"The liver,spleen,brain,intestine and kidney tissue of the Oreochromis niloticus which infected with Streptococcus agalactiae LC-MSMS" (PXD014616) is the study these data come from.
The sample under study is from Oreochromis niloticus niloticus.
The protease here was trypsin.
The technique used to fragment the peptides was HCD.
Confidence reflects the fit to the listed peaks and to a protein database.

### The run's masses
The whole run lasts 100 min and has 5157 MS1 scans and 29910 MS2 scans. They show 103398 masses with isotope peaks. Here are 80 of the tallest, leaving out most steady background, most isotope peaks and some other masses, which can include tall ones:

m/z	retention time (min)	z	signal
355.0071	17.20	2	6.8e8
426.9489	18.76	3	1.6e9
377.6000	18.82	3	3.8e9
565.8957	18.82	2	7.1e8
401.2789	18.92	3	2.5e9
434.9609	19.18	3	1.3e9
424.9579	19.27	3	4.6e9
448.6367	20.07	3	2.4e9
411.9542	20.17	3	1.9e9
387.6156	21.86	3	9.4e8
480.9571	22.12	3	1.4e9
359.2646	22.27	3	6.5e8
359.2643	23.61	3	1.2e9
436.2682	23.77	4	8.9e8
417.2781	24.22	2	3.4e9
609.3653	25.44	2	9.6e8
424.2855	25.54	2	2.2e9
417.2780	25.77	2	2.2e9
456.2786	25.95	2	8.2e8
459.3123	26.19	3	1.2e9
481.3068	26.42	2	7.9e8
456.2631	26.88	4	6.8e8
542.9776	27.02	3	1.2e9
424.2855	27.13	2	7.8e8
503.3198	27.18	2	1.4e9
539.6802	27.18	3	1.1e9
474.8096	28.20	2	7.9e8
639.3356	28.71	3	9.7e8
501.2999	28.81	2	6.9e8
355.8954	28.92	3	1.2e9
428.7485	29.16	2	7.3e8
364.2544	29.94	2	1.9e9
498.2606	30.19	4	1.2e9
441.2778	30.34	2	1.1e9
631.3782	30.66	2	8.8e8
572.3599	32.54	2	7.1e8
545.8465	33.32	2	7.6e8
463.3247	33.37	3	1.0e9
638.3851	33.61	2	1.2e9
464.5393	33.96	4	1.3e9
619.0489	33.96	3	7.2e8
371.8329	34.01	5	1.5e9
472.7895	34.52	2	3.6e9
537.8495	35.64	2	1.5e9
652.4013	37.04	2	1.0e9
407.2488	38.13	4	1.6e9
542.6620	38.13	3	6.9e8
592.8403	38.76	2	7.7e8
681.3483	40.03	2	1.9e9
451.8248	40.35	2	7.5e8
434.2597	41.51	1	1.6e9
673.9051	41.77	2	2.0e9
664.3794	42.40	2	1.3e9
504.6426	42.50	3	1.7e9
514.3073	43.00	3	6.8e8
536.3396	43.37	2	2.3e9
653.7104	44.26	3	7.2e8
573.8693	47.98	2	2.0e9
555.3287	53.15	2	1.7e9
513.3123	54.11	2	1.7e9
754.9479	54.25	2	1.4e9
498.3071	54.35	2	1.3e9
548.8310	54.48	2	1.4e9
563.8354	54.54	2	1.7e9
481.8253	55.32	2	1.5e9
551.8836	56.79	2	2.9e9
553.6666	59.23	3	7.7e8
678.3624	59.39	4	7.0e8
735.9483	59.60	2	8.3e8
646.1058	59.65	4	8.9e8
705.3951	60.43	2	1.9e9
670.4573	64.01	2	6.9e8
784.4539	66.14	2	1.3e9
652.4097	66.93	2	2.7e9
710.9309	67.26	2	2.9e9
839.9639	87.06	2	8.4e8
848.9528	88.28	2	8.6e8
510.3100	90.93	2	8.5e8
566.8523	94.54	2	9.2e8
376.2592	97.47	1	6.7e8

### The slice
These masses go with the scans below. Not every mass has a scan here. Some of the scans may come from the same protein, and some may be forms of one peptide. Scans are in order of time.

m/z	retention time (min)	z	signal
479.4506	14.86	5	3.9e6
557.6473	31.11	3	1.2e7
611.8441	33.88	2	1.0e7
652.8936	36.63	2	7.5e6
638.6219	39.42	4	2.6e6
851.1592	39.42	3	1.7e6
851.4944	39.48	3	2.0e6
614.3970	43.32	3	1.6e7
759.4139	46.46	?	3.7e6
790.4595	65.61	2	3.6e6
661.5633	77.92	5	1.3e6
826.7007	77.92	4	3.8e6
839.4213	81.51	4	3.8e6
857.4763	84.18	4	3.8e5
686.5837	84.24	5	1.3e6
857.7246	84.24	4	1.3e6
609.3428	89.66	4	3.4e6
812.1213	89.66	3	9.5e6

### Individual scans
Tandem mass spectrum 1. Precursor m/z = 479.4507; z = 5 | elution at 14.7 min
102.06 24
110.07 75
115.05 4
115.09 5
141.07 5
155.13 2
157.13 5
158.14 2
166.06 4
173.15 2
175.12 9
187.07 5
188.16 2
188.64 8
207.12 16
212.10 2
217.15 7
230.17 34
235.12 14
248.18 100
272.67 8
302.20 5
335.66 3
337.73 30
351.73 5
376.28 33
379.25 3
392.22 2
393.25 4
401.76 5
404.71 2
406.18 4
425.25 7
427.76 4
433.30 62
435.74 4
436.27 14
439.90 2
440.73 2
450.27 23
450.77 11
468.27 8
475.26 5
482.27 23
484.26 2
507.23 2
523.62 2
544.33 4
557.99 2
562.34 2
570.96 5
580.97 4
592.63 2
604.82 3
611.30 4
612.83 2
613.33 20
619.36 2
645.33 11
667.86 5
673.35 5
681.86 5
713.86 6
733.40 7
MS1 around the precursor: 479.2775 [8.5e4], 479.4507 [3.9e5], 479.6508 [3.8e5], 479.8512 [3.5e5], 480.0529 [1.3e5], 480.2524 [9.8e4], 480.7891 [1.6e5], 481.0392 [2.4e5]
Labelled peaks: nothing assigned
Candidates: no confident match

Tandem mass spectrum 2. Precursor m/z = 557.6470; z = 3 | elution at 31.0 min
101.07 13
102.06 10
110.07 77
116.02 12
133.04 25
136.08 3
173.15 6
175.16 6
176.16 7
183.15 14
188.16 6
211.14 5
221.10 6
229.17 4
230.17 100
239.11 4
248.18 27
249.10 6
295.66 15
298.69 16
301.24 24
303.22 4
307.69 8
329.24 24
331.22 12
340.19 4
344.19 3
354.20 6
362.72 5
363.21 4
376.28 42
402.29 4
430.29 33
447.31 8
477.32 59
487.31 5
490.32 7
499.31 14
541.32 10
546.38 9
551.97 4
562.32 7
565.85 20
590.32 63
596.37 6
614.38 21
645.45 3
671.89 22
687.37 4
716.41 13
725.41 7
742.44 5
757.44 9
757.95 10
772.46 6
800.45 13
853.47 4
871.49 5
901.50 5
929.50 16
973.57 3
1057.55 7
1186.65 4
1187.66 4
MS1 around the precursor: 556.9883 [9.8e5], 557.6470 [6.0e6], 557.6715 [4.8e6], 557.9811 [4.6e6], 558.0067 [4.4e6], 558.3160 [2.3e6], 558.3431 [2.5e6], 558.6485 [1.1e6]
Labelled peaks: 376.28 = y1 +K[+229.1629], 477.32 = y2 +T, 614.38 = y3 +H, 307.69 = y3(2+), 742.44 = y4 +Q, 871.49 = y5 +E, 541.32 = y7(2+) +PL, 331.22 = b1 +[+229.1629]-T, 430.29 = b2 +V, 590.32 = b3 +C[+57.0215], 687.37 = b4 +P, 800.45 = b5 +L, 929.50 = b6 +E, 1057.55 = b7 +Q, 596.37 = y3-H2O, 298.69 = y3-H2O(2+), 725.41 = y4-NH3, 362.72 = y4-H2O(2+), 363.21 = y4-NH3(2+), 853.47 = y5-H2O, 303.22 = a1, 402.29 = a2, 562.32 = a3, 772.46 = a5, 901.50 = a6, 551.97 = parent-NH3(3+), 183.15 = internal PL-CO, 211.14 = internal PL, 221.10 = internal HT-H2O, 239.11 = internal HT, 340.19 = internal PLE, 101.07 = Imm-Q, 102.06 = Imm-E, 110.07 = Imm-H, 133.04 = Imm-C(cam), 230.17 = cleaved tag
Candidates:
1) [+229.1629]-TVC[+57.0215]PLEQHTK[+229.1629] - secure, 99%

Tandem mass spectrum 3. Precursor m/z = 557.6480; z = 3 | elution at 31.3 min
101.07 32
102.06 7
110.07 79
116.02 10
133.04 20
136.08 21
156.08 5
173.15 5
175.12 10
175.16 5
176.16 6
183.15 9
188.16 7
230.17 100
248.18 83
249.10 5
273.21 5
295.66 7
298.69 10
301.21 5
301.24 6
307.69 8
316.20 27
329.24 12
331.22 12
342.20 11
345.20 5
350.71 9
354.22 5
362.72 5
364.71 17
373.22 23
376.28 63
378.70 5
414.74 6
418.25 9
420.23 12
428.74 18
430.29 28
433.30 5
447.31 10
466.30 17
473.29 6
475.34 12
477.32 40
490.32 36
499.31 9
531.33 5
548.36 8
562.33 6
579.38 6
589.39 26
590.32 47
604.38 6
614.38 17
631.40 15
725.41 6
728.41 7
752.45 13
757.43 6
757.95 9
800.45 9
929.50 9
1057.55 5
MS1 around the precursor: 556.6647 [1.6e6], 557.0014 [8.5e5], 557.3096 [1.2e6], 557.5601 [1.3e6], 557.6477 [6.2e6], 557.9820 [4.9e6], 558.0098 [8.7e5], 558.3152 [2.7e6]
Same precursor as scan 2 and at about the same time. Recurring here: scan 2's b3, b5, b6, b7, y1, y2, y3 and y3(2+).
Labelled peaks: 376.28 = y1 +K[+229.1629], 477.32 = y2 +T, 614.38 = y3 +H, 307.69 = y3(2+), 331.22 = b1 +[+229.1629]-T, 430.29 = b2 +V, 590.32 = b3 +C[+57.0215], 800.45 = b5 +PL, 929.50 = b6 +E, 1057.55 = b7 +Q, 298.69 = y3-H2O(2+), 725.41 = y4-NH3, 362.72 = y4-H2O(2+), 562.33 = a3, 101.07 = Imm-Q, 102.06 = Imm-E, 110.07 = Imm-H, 133.04 = Imm-C(cam), 230.17 = cleaved tag
Candidates:
1) [+229.1629]-TVC[+57.0215]PLEQHTK[+229.1629] - secure, 99%

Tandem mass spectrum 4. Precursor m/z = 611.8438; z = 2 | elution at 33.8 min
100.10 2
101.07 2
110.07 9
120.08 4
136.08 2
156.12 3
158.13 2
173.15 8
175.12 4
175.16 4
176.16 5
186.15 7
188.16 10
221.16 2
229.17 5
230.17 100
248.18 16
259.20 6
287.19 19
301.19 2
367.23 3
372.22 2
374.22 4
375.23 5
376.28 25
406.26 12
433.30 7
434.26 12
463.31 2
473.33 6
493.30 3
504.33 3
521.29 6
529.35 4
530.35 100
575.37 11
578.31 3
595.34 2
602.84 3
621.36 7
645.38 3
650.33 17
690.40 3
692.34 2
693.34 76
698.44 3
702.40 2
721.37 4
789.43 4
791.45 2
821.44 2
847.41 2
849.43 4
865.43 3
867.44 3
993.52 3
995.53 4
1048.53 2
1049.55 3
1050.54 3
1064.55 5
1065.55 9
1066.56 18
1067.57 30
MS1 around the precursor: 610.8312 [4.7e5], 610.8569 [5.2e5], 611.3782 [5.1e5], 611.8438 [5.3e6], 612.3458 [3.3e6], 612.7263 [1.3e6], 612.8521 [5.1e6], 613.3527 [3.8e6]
Labelled peaks: 376.28 = y1 +K[+229.1629], 433.30 = y2 +G, 530.35 = y3 +P, 645.38 = y4 +D, 702.40 = y5 +G, 789.43 = y6 +S, 287.19 = b1 +[+229.1629]-G, 434.26 = b2 +F, 521.29 = b3 +S, 578.31 = b4 +G, 693.34 = b5 +D, 847.41 = b7 +PG, 259.20 = a1, 406.26 = a2, 493.30 = a3, 602.84 = parent-H2O(2+), 120.08 = Imm-F, 230.17 = cleaved tag
Candidates:
1) [+229.1629]-GFSGDPGK[+229.1629] - secure, 99%

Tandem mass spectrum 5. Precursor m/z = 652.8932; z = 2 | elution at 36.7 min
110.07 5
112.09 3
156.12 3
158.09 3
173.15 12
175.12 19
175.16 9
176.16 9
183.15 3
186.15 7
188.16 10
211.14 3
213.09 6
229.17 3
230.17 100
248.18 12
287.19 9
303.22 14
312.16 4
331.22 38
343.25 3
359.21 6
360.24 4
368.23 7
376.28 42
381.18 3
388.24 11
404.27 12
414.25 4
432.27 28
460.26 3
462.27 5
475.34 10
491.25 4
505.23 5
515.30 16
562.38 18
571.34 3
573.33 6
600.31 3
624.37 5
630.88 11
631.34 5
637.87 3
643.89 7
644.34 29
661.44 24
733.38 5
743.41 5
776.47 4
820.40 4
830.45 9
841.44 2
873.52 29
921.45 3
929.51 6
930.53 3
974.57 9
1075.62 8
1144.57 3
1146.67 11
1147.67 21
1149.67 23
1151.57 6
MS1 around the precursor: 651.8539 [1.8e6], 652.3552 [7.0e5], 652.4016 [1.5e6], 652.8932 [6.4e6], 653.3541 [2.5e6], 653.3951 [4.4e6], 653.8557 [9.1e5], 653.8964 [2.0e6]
Labelled peaks: 376.28 = y1 +K[+229.1629], 475.34 = y2 +V, 562.38 = y3 +S, 661.44 = y4 +V, 776.47 = y5 +D, 873.52 = y6 +P, 974.57 = y7 +T, 331.22 = b1 +[+229.1629]-T, 432.27 = b2 +T, 644.34 = b4 +PD, 743.41 = b5 +V, 830.45 = b6 +S, 929.51 = b7 +V, 414.25 = b2-H2O, 303.22 = a1, 404.27 = a2, 643.89 = parent-H2O(2+), 213.09 = internal PD, 312.16 = internal PDV, 230.17 = cleaved tag
Candidates:
1) [+229.1629]-TTPDVSVK[+229.1629] - secure, 99%

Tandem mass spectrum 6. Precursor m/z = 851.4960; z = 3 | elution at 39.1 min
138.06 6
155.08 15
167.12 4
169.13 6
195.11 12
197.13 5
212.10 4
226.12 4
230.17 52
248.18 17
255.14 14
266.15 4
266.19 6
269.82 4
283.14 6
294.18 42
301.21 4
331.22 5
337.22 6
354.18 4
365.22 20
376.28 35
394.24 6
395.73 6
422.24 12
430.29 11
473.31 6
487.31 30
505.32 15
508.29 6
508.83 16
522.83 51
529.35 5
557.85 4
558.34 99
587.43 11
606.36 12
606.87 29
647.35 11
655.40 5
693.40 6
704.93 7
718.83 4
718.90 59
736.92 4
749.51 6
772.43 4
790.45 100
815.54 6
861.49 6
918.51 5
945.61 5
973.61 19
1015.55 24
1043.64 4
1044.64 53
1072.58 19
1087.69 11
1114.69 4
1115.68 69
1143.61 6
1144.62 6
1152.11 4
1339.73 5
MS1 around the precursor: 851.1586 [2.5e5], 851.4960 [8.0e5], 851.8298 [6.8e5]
Labelled peaks: 376.28 = y1 +K[+229.1629], 505.32 = y2 +E, 606.36 = y3 +T, 693.40 = y4 +S, 790.45 = y5 +P, 395.73 = y5(2+), 861.49 = y6 +A, 918.51 = y7 +G, 1015.55 = y8 +P, 508.29 = y8(2+), 1072.58 = y9 +G, 1143.61 = y10 +A, 1339.73 = y12 +PV, 718.90 = y13(2+) +P, 587.43 = b1 +[+229.1629]-K[+229.1629], 815.54 = b3 +VE, 973.61 = b5 +SA, 487.31 = b5(2+), 1044.64 = b6 +A, 522.83 = b6(2+), 1115.68 = b7 +A, 558.34 = b7(2+), 606.87 = b8(2+) +P, 655.40 = b9(2+) +P, 704.93 = b10(2+) +V, 422.24 = y6-H2O(2+), 945.61 = a5, 1087.69 = a7, 155.08 = internal GP, 167.12 = internal PP-CO, 169.13 = internal PV-CO, 195.11 = internal PP, 197.13 = internal PV, 212.10 = internal GPG, 226.12 = internal AGP, 266.15 = internal APP, 283.14 = internal AGPG, 294.18 = internal PPV, 365.22 = internal APPV, 230.17 = cleaved tag, 1144.62 = y10 13C
Candidates:
1) [+229.1629]-K[+229.1629]VESAAAPPVAGPGAPSTEK[+229.1629] isolated at M+1 - secure, 99%

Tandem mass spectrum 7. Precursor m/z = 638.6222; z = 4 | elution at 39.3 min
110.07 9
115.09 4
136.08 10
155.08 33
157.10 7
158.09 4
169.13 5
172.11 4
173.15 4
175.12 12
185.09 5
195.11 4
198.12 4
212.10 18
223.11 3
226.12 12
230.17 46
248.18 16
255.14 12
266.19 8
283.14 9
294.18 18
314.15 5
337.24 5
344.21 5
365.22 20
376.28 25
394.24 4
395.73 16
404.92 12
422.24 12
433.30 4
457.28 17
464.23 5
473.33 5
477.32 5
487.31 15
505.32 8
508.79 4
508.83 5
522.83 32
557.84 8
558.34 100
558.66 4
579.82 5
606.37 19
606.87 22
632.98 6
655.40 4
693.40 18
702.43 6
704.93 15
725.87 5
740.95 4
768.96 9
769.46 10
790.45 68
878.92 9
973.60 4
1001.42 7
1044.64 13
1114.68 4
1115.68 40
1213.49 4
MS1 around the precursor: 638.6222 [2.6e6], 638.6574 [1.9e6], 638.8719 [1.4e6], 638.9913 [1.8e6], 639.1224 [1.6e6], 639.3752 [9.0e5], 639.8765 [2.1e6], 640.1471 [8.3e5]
Labelled peaks: 376.28 = y1 +K[+229.1629], 505.32 = y2 +E, 606.37 = y3 +T, 693.40 = y4 +S, 790.45 = y5 +P, 395.73 = y5(2+), 973.60 = b5, 487.31 = b5(2+), 1044.64 = b6 +A, 522.83 = b6(2+), 1115.68 = b7 +A, 558.34 = b7(2+), 606.87 = b8(2+) +P, 655.40 = b9(2+) +P, 704.93 = b10(2+) +V, 768.96 = b12(2+) +AG, 422.24 = y6-H2O(2+), 155.08 = internal GP, 157.10 = internal PS-CO, 185.09 = internal PS, 195.11 = internal PP, 212.10 = internal GPG, 226.12 = internal AGP, 283.14 = internal AGPG, 294.18 = internal PPV, 365.22 = internal APPV, 230.17 = cleaved tag, 769.46 = b12(2+) 13C
Candidates:
1) [+229.1629]-K[+229.1629]VESAAAPPVAGPGAPSTEK[+229.1629] - secure, 99%

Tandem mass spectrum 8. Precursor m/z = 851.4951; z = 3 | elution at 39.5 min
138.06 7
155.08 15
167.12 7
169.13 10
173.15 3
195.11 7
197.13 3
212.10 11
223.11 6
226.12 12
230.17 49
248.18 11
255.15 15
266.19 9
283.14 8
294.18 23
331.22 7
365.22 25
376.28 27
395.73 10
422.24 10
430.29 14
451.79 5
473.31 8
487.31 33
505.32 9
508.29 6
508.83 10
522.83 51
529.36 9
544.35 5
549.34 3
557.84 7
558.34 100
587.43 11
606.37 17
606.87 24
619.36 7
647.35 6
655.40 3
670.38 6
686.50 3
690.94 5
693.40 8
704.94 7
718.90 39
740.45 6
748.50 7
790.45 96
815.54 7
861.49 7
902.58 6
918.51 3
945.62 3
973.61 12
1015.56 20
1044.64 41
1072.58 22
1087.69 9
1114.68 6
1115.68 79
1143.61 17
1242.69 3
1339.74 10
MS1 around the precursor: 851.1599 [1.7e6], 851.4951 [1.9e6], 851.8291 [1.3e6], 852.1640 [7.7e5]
Labelled peaks: 376.28 = y1 +K[+229.1629], 505.32 = y2 +E, 606.37 = y3 +T, 693.40 = y4 +S, 790.45 = y5 +P, 395.73 = y5(2+), 861.49 = y6 +A, 918.51 = y7 +G, 1015.56 = y8 +P, 508.29 = y8(2+), 1072.58 = y9 +G, 1143.61 = y10 +A, 1242.69 = y11 +V, 1339.74 = y12 +P, 670.38 = y12(2+), 718.90 = y13(2+) +P, 587.43 = b1 +[+229.1629]-K[+229.1629], 686.50 = b2 +V, 815.54 = b3 +E, 902.58 = b4 +S, 451.79 = b4(2+), 973.61 = b5 +A, 487.31 = b5(2+), 1044.64 = b6 +A, 522.83 = b6(2+), 1115.68 = b7 +A, 558.34 = b7(2+), 606.87 = b8(2+) +P, 655.40 = b9(2+) +P, 704.94 = b10(2+) +V, 740.45 = b11(2+) +A, 422.24 = y6-H2O(2+), 549.34 = b7-H2O(2+), 945.62 = a5, 1087.69 = a7, 155.08 = internal GP, 167.12 = internal PP-CO, 169.13 = internal PV-CO, 195.11 = internal PP, 197.13 = internal PV, 212.10 = internal GPG, 226.12 = internal AGP, 283.14 = internal AGPG, 294.18 = internal PPV, 365.22 = internal APPV, 230.17 = cleaved tag
Candidates:
1) [+229.1629]-K[+229.1629]VESAAAPPVAGPGAPSTEK[+229.1629] isolated at M+1 - secure, 99%

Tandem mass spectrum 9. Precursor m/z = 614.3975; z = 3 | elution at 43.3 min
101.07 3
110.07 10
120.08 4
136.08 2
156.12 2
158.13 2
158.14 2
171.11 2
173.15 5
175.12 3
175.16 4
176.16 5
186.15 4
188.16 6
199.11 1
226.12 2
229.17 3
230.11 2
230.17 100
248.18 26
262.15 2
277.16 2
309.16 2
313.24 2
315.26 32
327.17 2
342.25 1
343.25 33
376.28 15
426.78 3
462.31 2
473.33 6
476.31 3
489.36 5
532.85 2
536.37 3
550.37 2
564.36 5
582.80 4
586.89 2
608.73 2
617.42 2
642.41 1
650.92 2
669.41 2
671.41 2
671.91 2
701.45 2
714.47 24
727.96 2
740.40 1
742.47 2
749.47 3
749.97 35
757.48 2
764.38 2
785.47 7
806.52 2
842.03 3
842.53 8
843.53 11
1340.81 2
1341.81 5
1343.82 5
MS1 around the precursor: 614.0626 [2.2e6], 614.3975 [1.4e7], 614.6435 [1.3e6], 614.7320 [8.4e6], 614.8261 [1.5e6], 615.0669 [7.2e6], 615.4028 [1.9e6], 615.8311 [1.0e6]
Labelled peaks: 376.28 = y1 +K[+229.1629], 489.36 = y2 +L, 617.42 = y3 +Q, 714.47 = y4 +P, 536.37 = y5(2+) +K[+229.1629], 586.89 = y6(2+) +T, 650.92 = y7(2+) +Q, 701.45 = y8(2+) +T, 749.97 = y9(2+) +P, 343.25 = b1 +[+229.1629]-I, 669.41 = b4 +PTQ, 564.36 = b6(2+) +TK[+229.1629], 642.41 = y7-NH3(2+), 315.26 = a1, 608.73 = parent-NH3(3+), 309.16 = internal PTQ-H2O, 327.17 = internal PTQ, 785.47 = internal PTQTK[+229.1629], 101.07 = Imm-Q, 230.17 = cleaved tag
Candidates:
1) [+229.1629]-IPTQTK[+229.1629]PQLK[+229.1629] - secure, 99%

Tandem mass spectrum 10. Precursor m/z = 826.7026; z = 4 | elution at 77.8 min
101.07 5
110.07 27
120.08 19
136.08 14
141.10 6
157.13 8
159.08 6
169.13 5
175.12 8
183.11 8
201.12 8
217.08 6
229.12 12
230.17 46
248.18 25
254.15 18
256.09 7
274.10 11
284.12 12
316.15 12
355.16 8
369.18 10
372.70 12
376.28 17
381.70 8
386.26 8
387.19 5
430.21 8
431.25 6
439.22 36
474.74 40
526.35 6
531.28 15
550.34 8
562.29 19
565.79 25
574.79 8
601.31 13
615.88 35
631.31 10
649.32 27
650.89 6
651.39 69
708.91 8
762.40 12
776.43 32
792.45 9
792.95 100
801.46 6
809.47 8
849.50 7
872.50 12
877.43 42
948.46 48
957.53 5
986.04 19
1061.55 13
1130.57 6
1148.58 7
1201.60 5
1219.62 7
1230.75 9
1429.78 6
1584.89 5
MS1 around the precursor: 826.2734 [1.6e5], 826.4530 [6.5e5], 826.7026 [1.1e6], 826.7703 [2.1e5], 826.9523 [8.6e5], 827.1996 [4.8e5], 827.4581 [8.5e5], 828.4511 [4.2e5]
Labelled peaks: 376.28 = y1 +K[+229.1629], 550.34 = y3 +SS, 776.43 = y5 +PE, 1230.75 = y7 +PK[+229.1629], 615.88 = y7(2+), 651.39 = y8(2+) +A, 708.91 = y9(2+) +D, 1584.89 = y11 +PA, 792.95 = y11(2+), 849.50 = y12(2+) +L, 957.53 = y14(2+) +DT, 986.04 = y15(2+) +G, 431.25 = b3 +[+229.1629]-GGS, 562.29 = b4 +M, 649.32 = b5 +S, 762.40 = b6 +L, 877.43 = b7 +D, 948.46 = b8 +A, 1061.55 = b9 +L, 1148.58 = b10 +S, 1219.62 = b11 +A, 631.31 = b5-H2O, 1130.57 = b10-H2O, 1201.60 = b11-H2O, 159.08 = internal SA, 183.11 = internal SL-H2O, 201.12 = internal SL, 217.08 = internal DT, 229.12 = internal LD, 256.09 = internal GDT-H2O, 274.10 = internal GDT, 284.12 = internal PAD, 316.15 = internal SLD, 355.16 = internal PADA, 387.19 = internal SLDA, 526.35 = internal APK[+229.1629], 809.47 = internal PADAPK[+229.1629], 230.17 = cleaved tag
Candidates:
1) [+229.1629]-GGSMSLDALSALGDTLPADAPK[+229.1629]PESSK[+229.1629] isolated at M+1 - secure, 99%

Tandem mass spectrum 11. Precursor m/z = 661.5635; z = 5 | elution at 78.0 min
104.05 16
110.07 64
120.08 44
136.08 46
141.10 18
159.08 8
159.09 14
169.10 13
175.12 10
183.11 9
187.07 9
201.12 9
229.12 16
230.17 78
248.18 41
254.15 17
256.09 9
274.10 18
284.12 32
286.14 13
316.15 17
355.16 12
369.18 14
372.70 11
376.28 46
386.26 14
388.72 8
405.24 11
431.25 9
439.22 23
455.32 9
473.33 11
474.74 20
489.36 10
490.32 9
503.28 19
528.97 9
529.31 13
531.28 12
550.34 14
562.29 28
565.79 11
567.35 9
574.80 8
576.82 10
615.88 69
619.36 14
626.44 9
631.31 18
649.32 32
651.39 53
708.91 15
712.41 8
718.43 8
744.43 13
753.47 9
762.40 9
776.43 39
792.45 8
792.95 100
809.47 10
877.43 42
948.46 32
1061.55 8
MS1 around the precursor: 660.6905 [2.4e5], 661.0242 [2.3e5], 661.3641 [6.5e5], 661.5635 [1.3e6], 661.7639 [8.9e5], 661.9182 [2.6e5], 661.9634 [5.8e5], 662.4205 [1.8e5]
Labelled peaks: 376.28 = y1 +K[+229.1629], 550.34 = y3 +SS, 776.43 = y5 +PE, 388.72 = y5(2+), 567.35 = y6(2+) +K[+229.1629], 615.88 = y7(2+) +P, 651.39 = y8(2+) +A, 708.91 = y9(2+) +D, 744.43 = y10(2+) +A, 792.95 = y11(2+) +P, 528.97 = y11(3+), 431.25 = b3 +[+229.1629]-GGS, 562.29 = b4 +M, 649.32 = b5 +S, 762.40 = b6 +L, 877.43 = b7 +D, 948.46 = b8 +A, 1061.55 = b9 +L, 631.31 = b5-H2O, 141.10 = internal PA-CO, 159.08 = internal SA, 169.10 = internal PA, 183.11 = internal SL-H2O, 187.07 = internal DA, 201.12 = internal SL, 229.12 = internal LD, 256.09 = internal GDT-H2O, 274.10 = internal GDT, 284.12 = internal PAD, 286.14 = internal LGD, 316.15 = internal SLD, 355.16 = internal PADA, 455.32 = internal PK[+229.1629], 809.47 = internal PADAPK[+229.1629], 104.05 = Imm-M, 230.17 = cleaved tag, 529.31 = y11(3+) 13C
Candidates:
1) [+229.1629]-GGSMSLDALSALGDTLPADAPK[+229.1629]PESSK[+229.1629] isolated at M+1 - secure, 99%

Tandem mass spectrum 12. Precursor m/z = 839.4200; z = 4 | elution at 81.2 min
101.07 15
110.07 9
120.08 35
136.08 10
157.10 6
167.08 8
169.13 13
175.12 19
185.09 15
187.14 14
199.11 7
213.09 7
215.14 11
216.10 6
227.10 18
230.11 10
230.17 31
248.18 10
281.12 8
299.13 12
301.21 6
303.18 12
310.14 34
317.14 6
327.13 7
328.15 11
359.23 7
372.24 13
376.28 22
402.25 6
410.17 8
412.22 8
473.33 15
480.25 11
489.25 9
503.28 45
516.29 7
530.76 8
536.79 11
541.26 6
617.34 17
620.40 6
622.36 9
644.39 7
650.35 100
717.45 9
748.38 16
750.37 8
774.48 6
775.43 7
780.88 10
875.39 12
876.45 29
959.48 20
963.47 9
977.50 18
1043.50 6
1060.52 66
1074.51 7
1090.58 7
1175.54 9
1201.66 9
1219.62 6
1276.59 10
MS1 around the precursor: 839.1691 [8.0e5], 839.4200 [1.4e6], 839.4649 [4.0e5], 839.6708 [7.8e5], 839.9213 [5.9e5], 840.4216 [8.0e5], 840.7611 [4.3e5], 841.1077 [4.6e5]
Labelled peaks: 175.12 = y1 +R, 303.18 = y2 +Q, 402.25 = y3 +V, 516.29 = y4 +N, 617.34 = y5 +T, 748.38 = y6 +M, 963.47 = y8 +SQ, 1060.52 = y9 +P, 530.76 = y9(2+), 1175.54 = y10 +D, 1276.59 = y11 +T, 301.21 = b1 +[+229.1629]-A, 372.24 = b2 +A, 503.28 = b3 +M, 650.35 = b4 +F, 876.45 = b6 +PE, 977.50 = b7 +T, 1090.58 = b8 +L, 1219.62 = b9 +E, 1043.50 = y9-NH3, 959.48 = b7-H2O, 622.36 = a4, 157.10 = internal PS-CO, 167.08 = internal PS-H2O, 185.09 = internal PS, 187.14 = internal TL-CO, 199.11 = internal PE-CO, 213.09 = internal DP, 215.14 = internal TL, 216.10 = internal SQ, 227.10 = internal PE, 230.11 = internal TQ, 299.13 = internal STQ-H2O, 310.14 = internal PET-H2O, 317.14 = internal STQ, 328.15 = internal PET, 101.07 = Imm-Q, 120.08 = Imm-F, 230.17 = cleaved tag
Candidates:
1) [+229.1629]-AAMFPETLEGGTTILSTQTDPSQMTNVQR isolated at M+1 - secure, 98%

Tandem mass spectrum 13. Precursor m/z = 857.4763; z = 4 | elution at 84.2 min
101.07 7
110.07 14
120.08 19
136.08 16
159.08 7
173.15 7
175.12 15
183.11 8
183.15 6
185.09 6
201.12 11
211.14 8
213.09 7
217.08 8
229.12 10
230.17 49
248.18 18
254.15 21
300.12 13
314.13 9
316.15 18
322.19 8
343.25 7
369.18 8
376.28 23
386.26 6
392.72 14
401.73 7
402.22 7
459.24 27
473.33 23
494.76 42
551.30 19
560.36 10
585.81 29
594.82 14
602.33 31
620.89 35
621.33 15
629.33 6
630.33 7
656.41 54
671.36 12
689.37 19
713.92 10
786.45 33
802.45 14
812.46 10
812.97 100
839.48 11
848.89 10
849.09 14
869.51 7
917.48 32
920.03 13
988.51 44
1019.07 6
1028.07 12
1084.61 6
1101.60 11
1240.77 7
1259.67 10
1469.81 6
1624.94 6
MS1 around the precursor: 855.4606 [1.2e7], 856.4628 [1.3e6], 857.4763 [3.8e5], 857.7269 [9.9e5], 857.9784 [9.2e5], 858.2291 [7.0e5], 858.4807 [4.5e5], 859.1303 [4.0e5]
Labelled peaks: 376.28 = y1 +K[+229.1629], 473.33 = y2 +P, 560.36 = y3 +S, 786.45 = y5 +PE, 1240.77 = y7 +PK[+229.1629], 620.89 = y7(2+), 656.41 = y8(2+) +A, 713.92 = y9(2+) +D, 1624.94 = y11 +PT, 812.97 = y11(2+), 869.51 = y12(2+) +L, 920.03 = y13(2+) +T, 1028.07 = y15(2+) +SE, 1084.61 = y16(2+) +L, 1469.81 = y24(2+), 402.22 = b2 +[+229.1629]-GD, 602.33 = b4 +SI, 689.37 = b5 +S, 802.45 = b6 +L, 917.48 = b7 +D, 988.51 = b8 +A, 1101.60 = b9 +L, 1259.67 = b11 +SA, 1019.07 = y15-H2O(2+), 671.36 = b5-H2O, 159.08 = internal SA, 183.11 = internal SI-H2O, 183.15 = internal LP-CO, 185.09 = internal SP, 201.12 = internal SI, 211.14 = internal LP, 217.08 = internal SE, 229.12 = internal LD, 314.13 = internal PTD, 316.15 = internal DSI, 839.48 = internal PTDAPK[+229.1629], 230.17 = cleaved tag
Candidates:
1) [+229.1629]-GDSISLDALSALSETLPTDAPK[+229.1629]PESPK[+229.1629] - secure, 99%

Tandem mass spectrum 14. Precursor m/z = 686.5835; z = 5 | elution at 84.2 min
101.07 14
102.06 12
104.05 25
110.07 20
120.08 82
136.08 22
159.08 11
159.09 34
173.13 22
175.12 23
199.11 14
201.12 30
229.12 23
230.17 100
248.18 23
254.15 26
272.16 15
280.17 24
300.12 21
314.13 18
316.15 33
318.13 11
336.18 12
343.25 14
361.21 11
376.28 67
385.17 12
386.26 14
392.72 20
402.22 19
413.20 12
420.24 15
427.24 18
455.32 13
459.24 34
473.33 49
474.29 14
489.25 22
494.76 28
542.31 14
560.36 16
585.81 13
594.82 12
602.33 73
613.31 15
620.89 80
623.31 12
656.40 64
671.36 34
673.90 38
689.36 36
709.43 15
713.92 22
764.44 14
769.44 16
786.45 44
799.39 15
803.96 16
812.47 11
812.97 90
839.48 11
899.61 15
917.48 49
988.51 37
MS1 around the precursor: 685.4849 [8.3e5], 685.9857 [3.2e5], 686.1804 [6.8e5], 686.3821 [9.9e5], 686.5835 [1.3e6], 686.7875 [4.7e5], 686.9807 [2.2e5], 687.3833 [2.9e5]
Labelled peaks: 376.28 = y1 +K[+229.1629], 473.33 = y2 +P, 560.36 = y3 +S, 786.45 = y5 +PE, 620.89 = y7(2+) +PK[+229.1629], 656.40 = y8(2+) +A, 713.92 = y9(2+) +D, 764.44 = y10(2+) +T, 812.97 = y11(2+) +P, 542.31 = y11(3+), 402.22 = b2 +[+229.1629]-GD, 489.25 = b3 +S, 602.33 = b4 +I, 689.36 = b5 +S, 917.48 = b7 +LD, 988.51 = b8 +A, 455.32 = y2-H2O, 769.44 = y5-NH3, 803.96 = y11-H2O(2+), 671.36 = b5-H2O, 159.08 = internal SA, 173.13 = internal SI-CO, 199.11 = internal PT, 201.12 = internal SI, 229.12 = internal LD, 254.15 = internal ALS-H2O, 272.16 = internal ALS, 300.12 = internal SET-H2O, 314.13 = internal PTD, 316.15 = internal DSI, 318.13 = internal SET, 385.17 = internal PTDA, 839.48 = internal PTDAPK[+229.1629], 102.06 = Imm-E, 230.17 = cleaved tag
Candidates:
1) [+229.1629]-GDSISLDALSALSETLPTDAPK[+229.1629]PESPK[+229.1629] isolated at M+2 - secure, 99%

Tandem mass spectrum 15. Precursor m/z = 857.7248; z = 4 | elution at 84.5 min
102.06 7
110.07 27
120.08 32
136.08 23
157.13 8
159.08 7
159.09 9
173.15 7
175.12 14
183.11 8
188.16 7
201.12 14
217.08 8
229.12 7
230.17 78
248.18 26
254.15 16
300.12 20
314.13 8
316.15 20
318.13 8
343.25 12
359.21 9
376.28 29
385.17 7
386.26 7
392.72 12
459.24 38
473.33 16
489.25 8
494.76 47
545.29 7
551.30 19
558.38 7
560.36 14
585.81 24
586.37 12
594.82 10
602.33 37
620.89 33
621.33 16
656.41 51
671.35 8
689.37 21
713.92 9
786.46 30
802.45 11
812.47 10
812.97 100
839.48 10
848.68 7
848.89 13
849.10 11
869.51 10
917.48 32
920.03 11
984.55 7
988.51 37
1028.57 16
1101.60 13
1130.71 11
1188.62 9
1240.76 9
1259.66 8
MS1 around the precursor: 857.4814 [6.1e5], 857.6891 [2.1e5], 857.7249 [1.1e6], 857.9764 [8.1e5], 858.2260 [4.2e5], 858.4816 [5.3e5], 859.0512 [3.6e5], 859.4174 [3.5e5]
Labelled peaks: 376.28 = y1 +K[+229.1629], 473.33 = y2 +P, 560.36 = y3 +S, 786.46 = y5 +PE, 1240.76 = y7 +PK[+229.1629], 620.89 = y7(2+), 656.41 = y8(2+) +A, 713.92 = y9(2+) +D, 812.97 = y11(2+) +PT, 869.51 = y12(2+) +L, 920.03 = y13(2+) +T, 984.55 = y14(2+) +E, 489.25 = b3 +[+229.1629]-GDS, 602.33 = b4 +I, 689.37 = b5 +S, 802.45 = b6 +L, 917.48 = b7 +D, 988.51 = b8 +A, 1101.60 = b9 +L, 1188.62 = b10 +S, 1259.66 = b11 +A, 671.35 = b5-H2O, 159.08 = internal SA, 183.11 = internal SI-H2O, 201.12 = internal SI, 217.08 = internal SE, 229.12 = internal LD, 300.12 = internal SET-H2O, 314.13 = internal PTD, 316.15 = internal DSI, 318.13 = internal SET, 385.17 = internal PTDA, 839.48 = internal PTDAPK[+229.1629], 102.06 = Imm-E, 230.17 = cleaved tag
Candidates:
1) [+229.1629]-GDSISLDALSALSETLPTDAPK[+229.1629]PESPK[+229.1629] isolated at M+1 - secure, 99%

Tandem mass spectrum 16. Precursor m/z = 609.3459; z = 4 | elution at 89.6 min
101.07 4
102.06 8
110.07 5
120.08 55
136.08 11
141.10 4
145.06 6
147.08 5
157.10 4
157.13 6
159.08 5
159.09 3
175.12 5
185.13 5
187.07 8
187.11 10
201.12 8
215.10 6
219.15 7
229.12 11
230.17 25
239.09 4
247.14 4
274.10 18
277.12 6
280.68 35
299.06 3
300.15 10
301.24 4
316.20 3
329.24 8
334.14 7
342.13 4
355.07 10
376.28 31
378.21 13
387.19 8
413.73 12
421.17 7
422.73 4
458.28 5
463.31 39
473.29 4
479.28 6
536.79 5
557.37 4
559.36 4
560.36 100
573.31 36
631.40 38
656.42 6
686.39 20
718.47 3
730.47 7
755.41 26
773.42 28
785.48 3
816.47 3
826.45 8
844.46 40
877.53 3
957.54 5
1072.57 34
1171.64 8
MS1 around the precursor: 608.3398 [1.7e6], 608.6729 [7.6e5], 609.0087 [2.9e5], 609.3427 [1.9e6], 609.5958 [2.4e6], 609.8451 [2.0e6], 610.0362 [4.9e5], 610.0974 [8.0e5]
Labelled peaks: 376.28 = y1 +K[+229.1629], 463.31 = y2 +S, 560.36 = y3 +P, 280.68 = y3(2+), 631.40 = y4 +A, 316.20 = y4(2+), 730.47 = y5 +V, 877.53 = y6 +F, 329.24 = b1 +[+229.1629]-V, 458.28 = b2 +E, 573.31 = b3 +D, 686.39 = b4 +L, 773.42 = b5 +S, 844.46 = b6 +A, 957.54 = b7 +L, 1072.57 = b8 +D, 1171.64 = b9 +V, 755.41 = b5-H2O, 826.45 = b6-H2O, 301.24 = a1, 816.47 = a6, 145.06 = internal SG, 157.13 = internal AL-CO, 159.08 = internal SA, 185.13 = internal AL, 187.07 = internal GE, 187.11 = internal DV-CO, 201.12 = internal LS, 215.10 = internal DV, 219.15 = internal FV-CO, 229.12 = internal DL, 247.14 = internal FV, 274.10 = internal SGE, 277.12 = internal EF, 300.15 = internal ALD, 334.14 = internal GEF, 387.19 = internal DLSA, 421.17 = internal SGEF, 102.06 = Imm-E, 120.08 = Imm-F, 230.17 = cleaved tag
Candidates:
1) [+229.1629]-VEDLSALDVLSGEFVAPSK[+229.1629] - probable, 90%

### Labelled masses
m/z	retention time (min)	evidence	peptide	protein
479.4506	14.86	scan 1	unknown	-
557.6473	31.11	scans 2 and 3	[+229.1629]-TVC[+57.0215]PLEQHTK[+229.1629]	cast
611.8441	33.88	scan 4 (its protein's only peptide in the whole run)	[+229.1629]-GFSGDPGK[+229.1629]	COL5A2 (rests on one peptide)
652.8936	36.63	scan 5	[+229.1629]-TTPDVSVK[+229.1629]	cast
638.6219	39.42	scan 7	[+229.1629]-K[+229.1629]VESAAAPPVAGPGAPSTEK[+229.1629]	cast
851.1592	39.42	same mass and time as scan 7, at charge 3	[+229.1629]-K[+229.1629]VESAAAPPVAGPGAPSTEK[+229.1629]	cast
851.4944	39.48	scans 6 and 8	[+229.1629]-K[+229.1629]VESAAAPPVAGPGAPSTEK[+229.1629] isolated at M+1	cast
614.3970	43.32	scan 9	[+229.1629]-IPTQTK[+229.1629]PQLK[+229.1629]	cast
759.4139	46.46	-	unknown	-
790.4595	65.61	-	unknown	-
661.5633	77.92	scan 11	[+229.1629]-GGSMSLDALSALGDTLPADAPK[+229.1629]PESSK[+229.1629] isolated at M+1	cast
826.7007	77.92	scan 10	[+229.1629]-GGSMSLDALSALGDTLPADAPK[+229.1629]PESSK[+229.1629] isolated at M+1	cast
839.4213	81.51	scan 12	[+229.1629]-AAMFPETLEGGTTILSTQTDPSQMTNVQR isolated at M+1	JUP
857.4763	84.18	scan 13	[+229.1629]-GDSISLDALSALSETLPTDAPK[+229.1629]PESPK[+229.1629]	cast
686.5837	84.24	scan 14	[+229.1629]-GDSISLDALSALSETLPTDAPK[+229.1629]PESPK[+229.1629] isolated at M+2	cast
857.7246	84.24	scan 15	[+229.1629]-GDSISLDALSALSETLPTDAPK[+229.1629]PESPK[+229.1629] isolated at M+1	cast
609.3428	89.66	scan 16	[+229.1629]-VEDLSALDVLSGEFVAPSK[+229.1629]	cast
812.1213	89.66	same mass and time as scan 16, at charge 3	[+229.1629]-VEDLSALDVLSGEFVAPSK[+229.1629]	cast

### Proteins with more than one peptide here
- Scans 2, 3, 5, 6, 7, 8, 9, 10, 11, 13, 14, 15 and 16: 7 peptides of Calpastatin (cast, A0A669BSY3). These scans cover residues 398-405, 556-575, 595-621, 708-726, 745-754, 772-798 and 911-920 of its 1116 residues.